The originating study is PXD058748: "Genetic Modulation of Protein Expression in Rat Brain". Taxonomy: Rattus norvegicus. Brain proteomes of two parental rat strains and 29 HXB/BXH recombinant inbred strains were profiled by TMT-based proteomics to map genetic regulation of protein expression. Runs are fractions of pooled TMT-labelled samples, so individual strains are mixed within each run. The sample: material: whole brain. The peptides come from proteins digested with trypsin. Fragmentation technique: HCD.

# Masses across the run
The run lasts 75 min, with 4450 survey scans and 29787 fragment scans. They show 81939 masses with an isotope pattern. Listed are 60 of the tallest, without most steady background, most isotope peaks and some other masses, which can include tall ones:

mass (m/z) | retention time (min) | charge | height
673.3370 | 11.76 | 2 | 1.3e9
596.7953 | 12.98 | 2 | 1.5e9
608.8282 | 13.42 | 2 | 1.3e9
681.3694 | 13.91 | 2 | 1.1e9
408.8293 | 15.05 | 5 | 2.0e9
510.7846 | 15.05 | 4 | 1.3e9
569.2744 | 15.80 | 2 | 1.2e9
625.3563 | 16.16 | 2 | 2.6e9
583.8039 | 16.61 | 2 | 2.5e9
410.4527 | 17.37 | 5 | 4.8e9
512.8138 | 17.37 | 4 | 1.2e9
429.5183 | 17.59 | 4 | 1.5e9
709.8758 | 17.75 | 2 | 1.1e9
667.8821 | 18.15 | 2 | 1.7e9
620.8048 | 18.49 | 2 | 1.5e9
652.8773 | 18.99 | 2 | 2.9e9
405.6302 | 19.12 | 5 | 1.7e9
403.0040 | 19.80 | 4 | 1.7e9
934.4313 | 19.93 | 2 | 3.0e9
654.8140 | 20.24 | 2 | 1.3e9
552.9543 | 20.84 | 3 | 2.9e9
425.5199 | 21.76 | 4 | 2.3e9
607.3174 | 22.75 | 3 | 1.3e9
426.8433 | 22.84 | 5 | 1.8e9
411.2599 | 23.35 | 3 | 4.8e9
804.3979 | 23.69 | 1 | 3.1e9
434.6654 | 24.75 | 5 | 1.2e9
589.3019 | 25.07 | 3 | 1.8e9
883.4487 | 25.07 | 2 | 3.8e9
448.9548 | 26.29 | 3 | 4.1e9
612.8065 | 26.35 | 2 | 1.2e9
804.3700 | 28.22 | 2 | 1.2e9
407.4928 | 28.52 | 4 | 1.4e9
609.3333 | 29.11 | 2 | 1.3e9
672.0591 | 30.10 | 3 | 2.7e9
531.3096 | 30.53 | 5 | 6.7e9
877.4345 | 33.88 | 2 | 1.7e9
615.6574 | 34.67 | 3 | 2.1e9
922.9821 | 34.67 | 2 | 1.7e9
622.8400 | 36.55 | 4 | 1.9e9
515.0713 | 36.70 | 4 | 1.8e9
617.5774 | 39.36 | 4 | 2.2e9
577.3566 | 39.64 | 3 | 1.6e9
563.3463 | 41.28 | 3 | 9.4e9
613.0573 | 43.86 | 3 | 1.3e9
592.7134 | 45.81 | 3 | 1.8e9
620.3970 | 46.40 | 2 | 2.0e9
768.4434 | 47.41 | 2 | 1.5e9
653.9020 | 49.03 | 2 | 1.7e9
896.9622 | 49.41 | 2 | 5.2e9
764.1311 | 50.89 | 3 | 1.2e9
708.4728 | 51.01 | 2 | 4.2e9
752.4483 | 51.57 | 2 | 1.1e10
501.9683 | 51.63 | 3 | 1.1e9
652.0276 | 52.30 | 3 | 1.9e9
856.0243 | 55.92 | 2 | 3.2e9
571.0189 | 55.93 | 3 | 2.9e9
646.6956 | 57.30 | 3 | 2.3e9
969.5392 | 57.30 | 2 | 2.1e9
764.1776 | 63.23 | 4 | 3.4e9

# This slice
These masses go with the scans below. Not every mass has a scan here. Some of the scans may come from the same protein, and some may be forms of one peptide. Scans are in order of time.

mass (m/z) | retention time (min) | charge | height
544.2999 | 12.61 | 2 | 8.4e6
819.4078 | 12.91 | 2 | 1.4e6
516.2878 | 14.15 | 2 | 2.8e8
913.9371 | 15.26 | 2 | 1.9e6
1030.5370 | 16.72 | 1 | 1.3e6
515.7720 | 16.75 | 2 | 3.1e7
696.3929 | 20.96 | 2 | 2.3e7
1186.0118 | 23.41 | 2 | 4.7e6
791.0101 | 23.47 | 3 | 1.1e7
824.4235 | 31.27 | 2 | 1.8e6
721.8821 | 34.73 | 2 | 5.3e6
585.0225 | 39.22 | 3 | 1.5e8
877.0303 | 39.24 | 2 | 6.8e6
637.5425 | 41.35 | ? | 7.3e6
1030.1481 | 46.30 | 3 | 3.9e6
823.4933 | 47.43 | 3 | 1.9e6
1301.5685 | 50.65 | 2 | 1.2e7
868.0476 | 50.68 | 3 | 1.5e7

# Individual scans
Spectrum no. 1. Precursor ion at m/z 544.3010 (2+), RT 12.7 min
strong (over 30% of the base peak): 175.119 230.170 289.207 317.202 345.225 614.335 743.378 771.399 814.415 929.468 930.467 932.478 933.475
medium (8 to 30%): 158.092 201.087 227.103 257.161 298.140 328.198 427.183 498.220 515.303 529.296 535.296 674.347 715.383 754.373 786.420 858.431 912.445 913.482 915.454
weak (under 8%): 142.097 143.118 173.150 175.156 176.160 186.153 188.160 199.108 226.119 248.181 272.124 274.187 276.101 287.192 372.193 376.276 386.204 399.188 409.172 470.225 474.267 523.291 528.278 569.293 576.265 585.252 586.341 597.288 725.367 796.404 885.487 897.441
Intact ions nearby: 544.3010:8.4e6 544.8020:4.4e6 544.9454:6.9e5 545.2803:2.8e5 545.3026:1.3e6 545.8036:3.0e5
Putative IDs: {"(tmt)-SPEAEAVR": "99%"}
Protein: Spectrin, beta, non-erythrocytic 4 (Sptbn4, A0A0G2K677)
Labelled peaks: 175.119 y1; 274.187 y2; 345.225 y3; 474.267 y4; 674.347 y6; 771.399 y7; 386.204 y7++; 317.202 b1; 614.335 b4; 743.378 b5; 814.415 b6; 913.482 b7; 158.092 y1-NH3; 257.161 y2-NH3; 328.198 y3-NH3; 528.278 y5-NH3; 754.373 y7-NH3; 725.367 b5-H2O; 796.404 b6-H2O; 289.207 a1; 515.303 a3; 586.341 a4; 715.383 a5; 786.420 a6; 885.487 a7; 535.296 prec-H2O++; 199.108 PE-CO internal; 201.087 EA internal; 227.103 PE internal; 272.124 AEA internal; 298.140 PEA internal; 427.183 PEAE internal; 498.220 PEAEA internal; 597.288 PEAEAV internal; 230.170 whole tag

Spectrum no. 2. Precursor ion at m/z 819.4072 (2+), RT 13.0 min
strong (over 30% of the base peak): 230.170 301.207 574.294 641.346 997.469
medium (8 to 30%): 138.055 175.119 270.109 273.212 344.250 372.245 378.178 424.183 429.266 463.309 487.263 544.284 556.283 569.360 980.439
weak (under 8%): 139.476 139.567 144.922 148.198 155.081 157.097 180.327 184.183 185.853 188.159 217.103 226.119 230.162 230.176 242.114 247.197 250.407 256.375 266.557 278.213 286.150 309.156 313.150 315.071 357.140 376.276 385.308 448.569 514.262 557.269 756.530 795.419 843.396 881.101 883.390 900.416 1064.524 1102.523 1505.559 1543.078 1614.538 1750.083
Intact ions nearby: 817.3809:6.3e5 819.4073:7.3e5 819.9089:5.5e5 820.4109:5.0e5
Putative IDs: {"(tmt)-AAGPDPGPGDSPSQR": "99%"}
Protein: Sosondowah ankyrin repeat domain family member B (Sowahb, A0ABK0LBQ6)
Labelled peaks: 175.119 y1; 487.263 y4; 574.294 y5; 843.396 y8; 900.416 y9; 997.469 y10; 301.207 b1; 372.245 b2; 429.266 b3; 641.346 b5; 795.419 b7; 1064.524 b10; 286.150 y2-NH3; 556.283 y5-H2O; 557.269 y5-NH3; 883.390 y9-NH3; 980.439 y10-NH3; 273.212 a1; 344.250 a2; 155.081 GP internal; 226.119 AGP internal; 270.109 GPD internal; 309.156 PGPG internal; 313.150 PSQ internal; 357.140 PGDS internal; 424.183 PGPGD internal; 230.170 whole tag

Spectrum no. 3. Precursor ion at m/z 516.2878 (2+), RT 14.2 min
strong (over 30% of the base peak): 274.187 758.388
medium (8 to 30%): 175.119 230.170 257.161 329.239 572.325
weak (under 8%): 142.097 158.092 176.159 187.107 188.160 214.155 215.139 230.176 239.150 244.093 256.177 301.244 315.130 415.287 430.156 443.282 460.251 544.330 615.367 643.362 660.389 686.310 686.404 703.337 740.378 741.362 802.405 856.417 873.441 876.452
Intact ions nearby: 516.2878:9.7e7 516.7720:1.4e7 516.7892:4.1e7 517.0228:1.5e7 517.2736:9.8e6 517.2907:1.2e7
Putative IDs: {"(tmt)-VNEADVR": "99%"}
Protein: Disks large homolog 1 (Dlg1, Q62696)
Labelled peaks: 175.119 y1; 274.187 y2; 460.251 y4; 703.337 y6; 329.239 b1; 443.282 b2; 572.325 b3; 643.362 b4; 758.388 b5; 158.092 y1-NH3; 256.177 y2-H2O; 257.161 y2-NH3; 686.310 y6-NH3; 740.378 b5-H2O; 741.362 b5-NH3; 301.244 a1; 415.287 a2; 544.330 a3; 615.367 a4; 244.093 NE internal; 315.130 NEA internal; 430.156 NEAD internal; 230.170 whole tag

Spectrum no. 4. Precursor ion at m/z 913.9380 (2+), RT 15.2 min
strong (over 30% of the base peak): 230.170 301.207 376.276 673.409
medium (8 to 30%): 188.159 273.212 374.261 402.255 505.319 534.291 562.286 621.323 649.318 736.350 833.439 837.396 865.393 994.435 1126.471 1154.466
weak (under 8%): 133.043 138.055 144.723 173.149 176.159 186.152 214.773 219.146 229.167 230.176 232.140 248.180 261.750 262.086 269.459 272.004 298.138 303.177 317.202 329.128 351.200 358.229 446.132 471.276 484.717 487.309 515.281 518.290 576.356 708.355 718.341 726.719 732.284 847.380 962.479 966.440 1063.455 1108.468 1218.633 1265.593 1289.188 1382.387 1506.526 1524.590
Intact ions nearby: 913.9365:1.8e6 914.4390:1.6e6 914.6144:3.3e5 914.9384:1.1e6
Putative IDs: {"(tmt)-ATC(cam)SSEEC(cam)PAEK(tmt)": "99%"}
Protein: Low-density lipoprotein receptor-related protein 8 (Lrp8, A6JYS8)
Labelled peaks: 376.276 y1; 505.319 y2; 576.356 y3; 673.409 y4; 833.439 y5; 962.479 y6; 1265.593 y9; 301.207 b1; 402.255 b2; 562.286 b3; 649.318 b4; 736.350 b5; 865.393 b6; 994.435 b7; 1154.466 b8; 487.309 y2-H2O; 718.341 b5-H2O; 847.380 b6-H2O; 273.212 a1; 374.261 a2; 534.291 a3; 621.323 a4; 708.355 a5; 837.396 a6; 966.440 a7; 1126.471 a8; 262.086 TC(cam) internal; 298.138 PAE internal; 329.128 C(cam)PA internal; 133.043 C(cam) immonium; 230.170 whole tag

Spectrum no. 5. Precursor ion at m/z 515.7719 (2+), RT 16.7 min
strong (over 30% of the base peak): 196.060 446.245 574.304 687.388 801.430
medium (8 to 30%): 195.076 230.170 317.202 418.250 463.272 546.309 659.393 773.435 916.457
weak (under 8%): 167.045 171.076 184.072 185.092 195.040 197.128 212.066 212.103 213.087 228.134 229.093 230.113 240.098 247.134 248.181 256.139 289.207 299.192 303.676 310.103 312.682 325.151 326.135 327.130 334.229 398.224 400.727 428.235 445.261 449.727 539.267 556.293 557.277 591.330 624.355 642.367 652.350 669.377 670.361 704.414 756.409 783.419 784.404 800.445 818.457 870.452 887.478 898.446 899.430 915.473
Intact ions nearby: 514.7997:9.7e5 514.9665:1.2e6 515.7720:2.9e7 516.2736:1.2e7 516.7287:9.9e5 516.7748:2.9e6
Putative IDs: {"(tmt)-SEQLNNP": "90%"}
Protein: histone deacetylase (Hdac2, B1WBY8)
Labelled peaks: 230.113 y2; 317.202 b1; 446.245 b2; 574.304 b3; 687.388 b4; 801.430 b5; 915.473 b6; 212.103 y2-H2O; 213.087 y2-NH3; 327.130 y3-NH3; 428.235 b2-H2O; 556.293 b3-H2O; 557.277 b3-NH3; 669.377 b4-H2O; 670.361 b4-NH3; 783.419 b5-H2O; 784.404 b5-NH3; 898.446 b6-NH3; 289.207 a1; 418.250 a2; 546.309 a3; 659.393 a4; 773.435 a5; 887.478 a6; 228.134 LN internal; 229.093 NN internal; 230.170 whole tag

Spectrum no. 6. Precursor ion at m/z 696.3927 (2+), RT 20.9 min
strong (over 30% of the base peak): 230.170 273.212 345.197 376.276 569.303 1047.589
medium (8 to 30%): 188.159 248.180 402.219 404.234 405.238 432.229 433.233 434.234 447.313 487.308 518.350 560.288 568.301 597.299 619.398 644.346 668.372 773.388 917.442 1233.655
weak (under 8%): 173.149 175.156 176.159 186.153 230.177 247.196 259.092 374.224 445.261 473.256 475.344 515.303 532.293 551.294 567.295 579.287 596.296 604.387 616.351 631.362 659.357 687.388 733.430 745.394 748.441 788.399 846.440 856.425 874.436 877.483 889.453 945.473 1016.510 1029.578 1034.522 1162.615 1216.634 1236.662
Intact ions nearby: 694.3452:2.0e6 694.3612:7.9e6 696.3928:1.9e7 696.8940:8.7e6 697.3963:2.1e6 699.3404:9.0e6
Putative IDs: {"(tmt)-DGASVEEVK(tmt)": "99%"}
Protein: Nuclear autoantigenic sperm protein (Nasp, Q66HD3)
Labelled peaks: 376.276 y1; 475.344 y2; 604.387 y3; 733.430 y4; 1047.589 y8; 345.197 b1; 402.219 b2; 473.256 b3; 560.288 b4; 659.357 b5; 788.399 b6; 917.442 b7; 1016.510 b8; 1029.578 y8-H2O; 374.224 a2; 445.261 a3; 532.293 a4; 631.362 a5; 889.453 a7; 687.388 prec-H2O++; 230.170 whole tag

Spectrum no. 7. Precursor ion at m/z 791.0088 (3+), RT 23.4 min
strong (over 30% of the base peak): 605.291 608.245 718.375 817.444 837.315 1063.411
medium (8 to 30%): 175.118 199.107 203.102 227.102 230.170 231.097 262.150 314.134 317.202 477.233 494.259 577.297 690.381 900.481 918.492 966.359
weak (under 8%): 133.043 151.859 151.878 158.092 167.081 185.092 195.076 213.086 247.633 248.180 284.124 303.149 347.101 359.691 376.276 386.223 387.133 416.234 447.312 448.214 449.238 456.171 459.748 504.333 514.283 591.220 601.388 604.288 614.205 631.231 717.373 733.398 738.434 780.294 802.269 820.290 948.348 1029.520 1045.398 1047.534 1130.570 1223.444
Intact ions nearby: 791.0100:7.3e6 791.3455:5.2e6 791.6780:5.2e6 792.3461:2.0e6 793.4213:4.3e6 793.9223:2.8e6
Putative IDs: {"(tmt)-SC(cam)QLVTETC(cam)PEGGDC(cam)GESR": "99%"}
Protein: RCG46046 (Astn1, A6ID38)
Labelled peaks: 175.118 y1; 262.150 y2; 448.214 y4; 608.245 y5; 780.294 y7; 837.315 y8; 966.359 y9; 1063.411 y10; 1223.444 y11; 317.202 b1; 477.233 b2; 605.291 b3; 718.375 b4; 817.444 b5; 918.492 b6; 1047.534 b7; 158.092 y1-NH3; 591.220 y5-NH3; 820.290 y8-NH3; 948.348 y9-H2O; 1045.398 y10-H2O; 900.481 b6-H2O; 1029.520 b7-H2O; 1130.570 b8-H2O; 449.238 a2; 577.297 a3; 690.381 a4; 199.107 PE-CO internal; 203.102 TE-CO internal; 213.086 TE-H2O internal; 227.102 PE internal; 231.097 TE internal; 284.124 PEG internal; 347.101 C(cam)GE internal; 387.133 C(cam)PE internal; 456.171 PEGGD internal; 133.043 C(cam) immonium; 230.170 whole tag

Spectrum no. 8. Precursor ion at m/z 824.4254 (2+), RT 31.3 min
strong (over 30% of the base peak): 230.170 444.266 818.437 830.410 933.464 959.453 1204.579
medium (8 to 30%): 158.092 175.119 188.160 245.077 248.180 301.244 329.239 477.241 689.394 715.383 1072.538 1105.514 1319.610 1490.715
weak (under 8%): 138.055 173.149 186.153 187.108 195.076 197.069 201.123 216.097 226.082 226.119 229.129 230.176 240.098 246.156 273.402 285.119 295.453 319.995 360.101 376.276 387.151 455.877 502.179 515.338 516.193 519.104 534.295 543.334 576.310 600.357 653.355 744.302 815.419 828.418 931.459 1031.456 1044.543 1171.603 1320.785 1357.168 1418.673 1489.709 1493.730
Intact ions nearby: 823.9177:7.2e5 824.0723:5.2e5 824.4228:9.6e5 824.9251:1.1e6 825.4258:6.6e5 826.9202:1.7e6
Putative IDs: {"(tmt)-VDVGDDELVGSSAR": "99%"}
Protein: Sosondowah ankyrin repeat domain family member B (Sowahb, A0ABK0LBQ6)
Labelled peaks: 175.119 y1; 246.156 y2; 477.241 y5; 576.310 y6; 689.394 y7; 818.437 y8; 933.464 y9; 1105.514 y11; 1204.579 y12; 1319.610 y13; 329.239 b1; 444.266 b2; 543.334 b3; 600.357 b4; 715.383 b5; 830.410 b6; 959.453 b7; 1072.538 b8; 1171.603 b9; 158.092 y1-NH3; 229.129 y2-NH3; 1031.456 y10-NH3; 301.244 a1; 515.338 a3; 931.459 a7; 1044.543 a8; 815.419 prec-H2O++; 245.077 DE internal; 360.101 DDE internal; 387.151 DVGD internal; 230.170 whole tag

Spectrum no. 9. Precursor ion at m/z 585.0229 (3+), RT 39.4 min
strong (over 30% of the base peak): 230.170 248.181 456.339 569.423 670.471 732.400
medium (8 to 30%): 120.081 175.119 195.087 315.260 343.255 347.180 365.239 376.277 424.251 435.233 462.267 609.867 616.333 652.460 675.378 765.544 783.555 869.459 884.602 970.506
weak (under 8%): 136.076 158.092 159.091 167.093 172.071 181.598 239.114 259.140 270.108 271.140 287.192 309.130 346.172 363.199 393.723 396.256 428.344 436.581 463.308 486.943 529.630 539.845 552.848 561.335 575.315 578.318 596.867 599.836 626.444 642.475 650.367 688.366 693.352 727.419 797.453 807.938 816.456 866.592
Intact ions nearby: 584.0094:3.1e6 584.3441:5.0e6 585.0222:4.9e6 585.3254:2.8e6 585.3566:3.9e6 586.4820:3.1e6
Putative IDs: {"(tmt)-LILTLTHGNVVSTR": "99%"}
Protein: Fatty acid-binding protein, heart (Fabp3, P07483)
Labelled peaks: 175.119 y1; 363.199 y3; 462.267 y4; 561.335 y5; 675.378 y6; 732.400 y7; 869.459 y8; 435.233 y8++; 970.506 y9; 343.255 b1; 456.339 b2; 569.423 b3; 670.471 b4; 783.555 b5; 884.602 b6; 539.845 b8++; 596.867 b9++; 158.092 y1-NH3; 259.140 y2-NH3; 346.172 y3-NH3; 652.460 b4-H2O; 765.544 b5-H2O; 866.592 b6-H2O; 315.260 a1; 428.344 a2; 642.475 a4; 167.093 HG-CO internal; 172.071 GN internal; 195.087 HG internal; 239.114 TH internal; 271.140 GNV internal; 309.130 HGN internal; 230.170 whole tag

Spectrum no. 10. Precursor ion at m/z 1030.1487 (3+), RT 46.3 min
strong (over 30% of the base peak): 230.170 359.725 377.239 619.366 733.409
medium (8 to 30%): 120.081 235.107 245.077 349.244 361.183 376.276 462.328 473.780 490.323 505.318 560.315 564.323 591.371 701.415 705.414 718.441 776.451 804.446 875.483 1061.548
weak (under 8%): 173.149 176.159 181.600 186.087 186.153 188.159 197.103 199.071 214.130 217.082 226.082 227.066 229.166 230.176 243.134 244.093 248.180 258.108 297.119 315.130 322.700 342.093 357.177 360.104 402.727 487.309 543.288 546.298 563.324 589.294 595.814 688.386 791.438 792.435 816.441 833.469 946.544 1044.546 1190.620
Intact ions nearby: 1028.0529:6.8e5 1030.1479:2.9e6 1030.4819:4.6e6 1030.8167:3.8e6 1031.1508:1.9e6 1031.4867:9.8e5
Putative IDs: {"(tmt)-FLENAAADFSDEDEDEDIDGREK(tmt)": "99%"}
Protein: Striatin (Strn, P70483)
Labelled peaks: 376.276 y1; 505.318 y2; 718.441 y4; 359.725 y4++; 833.469 y5; 946.544 y6; 473.780 y6++; 1190.620 y8; 595.814 y8++; 377.239 b1; 490.323 b2; 619.366 b3; 733.409 b4; 804.446 b5; 875.483 b6; 1061.548 b8; 487.309 y2-H2O; 322.700 y3-NH3++; 701.415 y4-NH3; 816.441 y5-NH3; 1044.546 y7-NH3; 349.244 a1; 462.328 a2; 591.371 a3; 705.414 a4; 776.451 a5; 186.087 NA internal; 214.130 GR internal; 217.082 DE-CO internal; 226.082 EN-H2O internal; 227.066 DE-H2O internal; 235.107 FS internal; 243.134 LE internal; 244.093 EN internal; 245.077 DE internal; 258.108 AAD internal; 297.119 ENA-H2O internal; 315.130 ENA internal; 342.093 DED-H2O internal; 357.177 LEN internal; 360.104 DED internal; 120.081 F immonium; 230.170 whole tag

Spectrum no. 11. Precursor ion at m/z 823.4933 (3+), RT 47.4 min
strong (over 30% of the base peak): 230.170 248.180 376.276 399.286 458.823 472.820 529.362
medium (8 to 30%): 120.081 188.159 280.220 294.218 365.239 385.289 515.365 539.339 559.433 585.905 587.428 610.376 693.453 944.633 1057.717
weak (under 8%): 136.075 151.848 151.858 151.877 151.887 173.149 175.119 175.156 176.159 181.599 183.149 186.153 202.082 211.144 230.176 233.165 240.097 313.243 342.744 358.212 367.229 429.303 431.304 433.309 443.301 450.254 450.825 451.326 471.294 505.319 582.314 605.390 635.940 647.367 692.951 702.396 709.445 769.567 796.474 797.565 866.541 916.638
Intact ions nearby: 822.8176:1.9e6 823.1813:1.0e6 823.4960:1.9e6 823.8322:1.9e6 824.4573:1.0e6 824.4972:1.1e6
Putative IDs: {"(tmt)-K(tmt)PLFIIVDSSNSVAYK(tmt)": "99%"}
Protein: Protein SCAI (Scai, A0A8I6GB80)
Labelled peaks: 376.276 y1; 539.339 y2; 610.376 y3; 709.445 y4; 796.474 y5; 587.428 b1; 294.218 b1++; 342.744 b2++; 797.565 b3; 399.286 b3++; 944.633 b4; 472.820 b4++; 1057.717 b5; 529.362 b5++; 585.905 b6++; 692.951 b8++; 559.433 a1; 769.567 a3; 916.638 a4; 183.149 PL-CO internal; 202.082 SN internal; 211.144 PL internal; 358.212 PLF internal; 471.294 PLFI internal; 120.081 F immonium; 136.075 Y immonium; 230.170 whole tag; 693.453 b8++ isotope

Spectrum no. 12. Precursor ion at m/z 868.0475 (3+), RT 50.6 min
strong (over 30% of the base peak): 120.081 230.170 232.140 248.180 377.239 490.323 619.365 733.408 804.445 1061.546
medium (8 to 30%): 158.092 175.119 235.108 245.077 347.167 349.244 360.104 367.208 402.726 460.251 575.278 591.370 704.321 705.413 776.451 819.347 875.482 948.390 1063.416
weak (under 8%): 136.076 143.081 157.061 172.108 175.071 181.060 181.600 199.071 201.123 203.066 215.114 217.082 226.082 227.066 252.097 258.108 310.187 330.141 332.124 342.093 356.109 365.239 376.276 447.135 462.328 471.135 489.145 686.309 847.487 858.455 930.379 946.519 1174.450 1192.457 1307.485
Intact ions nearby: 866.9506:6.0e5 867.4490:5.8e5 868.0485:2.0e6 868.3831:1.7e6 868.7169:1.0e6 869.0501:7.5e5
Against scan 10, this peptide measures about 486.30 Da lighter. The peaks in common include scan 10's b1, b2, b3, b4, b5, b6 and b8. Moved by the same mass: that scan's y4 to 232.140 (y2 here), y5 to 347.167 (y3 here), y6 to 460.251 (y4 here), y8 to 704.321 (y6 here).
Putative IDs: {"(tmt)-FLENAAADFSDEDEDEDIDGR": "99%"}
Protein: Striatin (Strn, P70483)
Labelled peaks: 175.119 y1; 232.140 y2; 347.167 y3; 460.251 y4; 575.278 y5; 704.321 y6; 819.347 y7; 948.390 y8; 1063.416 y9; 1192.457 y10; 1307.485 y11; 377.239 b1; 490.323 b2; 619.365 b3; 733.408 b4; 804.445 b5; 875.482 b6; 946.519 b7; 1061.546 b8; 158.092 y1-NH3; 215.114 y2-NH3; 330.141 y3-NH3; 686.309 y6-H2O; 930.379 y8-H2O; 1174.450 y10-H2O; 858.455 b6-NH3; 349.244 a1; 462.328 a2; 591.370 a3; 705.413 a4; 776.451 a5; 847.487 a6; 143.081 AA internal; 175.071 SD-CO internal; 203.066 SD internal; 217.082 DE-CO internal; 227.066 DE-H2O internal; 235.108 FS internal; 245.077 DE internal; 258.108 AAD internal; 342.093 DED-H2O internal; 360.104 DED internal; 447.135 SDED internal; 489.145 DEDE internal; 120.081 F immonium; 230.170 whole tag

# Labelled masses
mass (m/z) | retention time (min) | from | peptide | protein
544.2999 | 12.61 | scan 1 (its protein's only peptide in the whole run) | (tmt)-SPEAEAVR | Sptbn4 (rests on one peptide)
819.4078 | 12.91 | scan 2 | (tmt)-AAGPDPGPGDSPSQR | Sowahb
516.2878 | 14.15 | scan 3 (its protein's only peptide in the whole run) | (tmt)-VNEADVR | Dlg1 (rests on one peptide)
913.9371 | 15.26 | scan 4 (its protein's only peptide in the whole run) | (tmt)-ATC(cam)SSEEC(cam)PAEK(tmt) | Lrp8 (rests on one peptide)
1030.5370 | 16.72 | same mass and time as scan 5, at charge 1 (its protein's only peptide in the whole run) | (tmt)-SEQLNNP | Hdac2 (rests on one peptide)
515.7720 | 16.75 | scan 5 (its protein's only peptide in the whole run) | (tmt)-SEQLNNP | Hdac2 (rests on one peptide)
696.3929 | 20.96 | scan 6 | (tmt)-DGASVEEVK(tmt) | Nasp
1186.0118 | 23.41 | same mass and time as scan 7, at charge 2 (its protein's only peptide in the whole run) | (tmt)-SC(cam)QLVTETC(cam)PEGGDC(cam)GESR | Astn1 (rests on one peptide)
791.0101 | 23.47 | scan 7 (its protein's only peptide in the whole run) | (tmt)-SC(cam)QLVTETC(cam)PEGGDC(cam)GESR | Astn1 (rests on one peptide)
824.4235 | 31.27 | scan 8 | (tmt)-VDVGDDELVGSSAR | Sowahb
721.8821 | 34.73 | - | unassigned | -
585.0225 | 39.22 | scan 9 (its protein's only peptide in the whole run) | (tmt)-LILTLTHGNVVSTR | Fabp3 (rests on one peptide)
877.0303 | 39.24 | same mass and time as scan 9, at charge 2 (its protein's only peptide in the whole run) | (tmt)-LILTLTHGNVVSTR | Fabp3 (rests on one peptide)
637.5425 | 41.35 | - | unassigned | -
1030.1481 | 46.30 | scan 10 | (tmt)-FLENAAADFSDEDEDEDIDGREK(tmt) | Strn
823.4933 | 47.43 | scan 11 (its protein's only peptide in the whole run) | (tmt)-K(tmt)PLFIIVDSSNSVAYK(tmt) | Scai (rests on one peptide)
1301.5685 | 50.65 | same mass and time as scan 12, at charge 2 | (tmt)-FLENAAADFSDEDEDEDIDGR | Strn
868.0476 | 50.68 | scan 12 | (tmt)-FLENAAADFSDEDEDEDIDGR | Strn

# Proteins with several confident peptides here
- Scans 2 and 8: 2 peptides of Sosondowah ankyrin repeat domain family member B (Sowahb, A0ABK0LBQ6). These scans cover residues 117-130 and 132-146 of its 767 residues.
- Scans 10 and 12: 2 peptides of Striatin (Strn, P70483). These scans cover residues 236-258 of its 780 residues.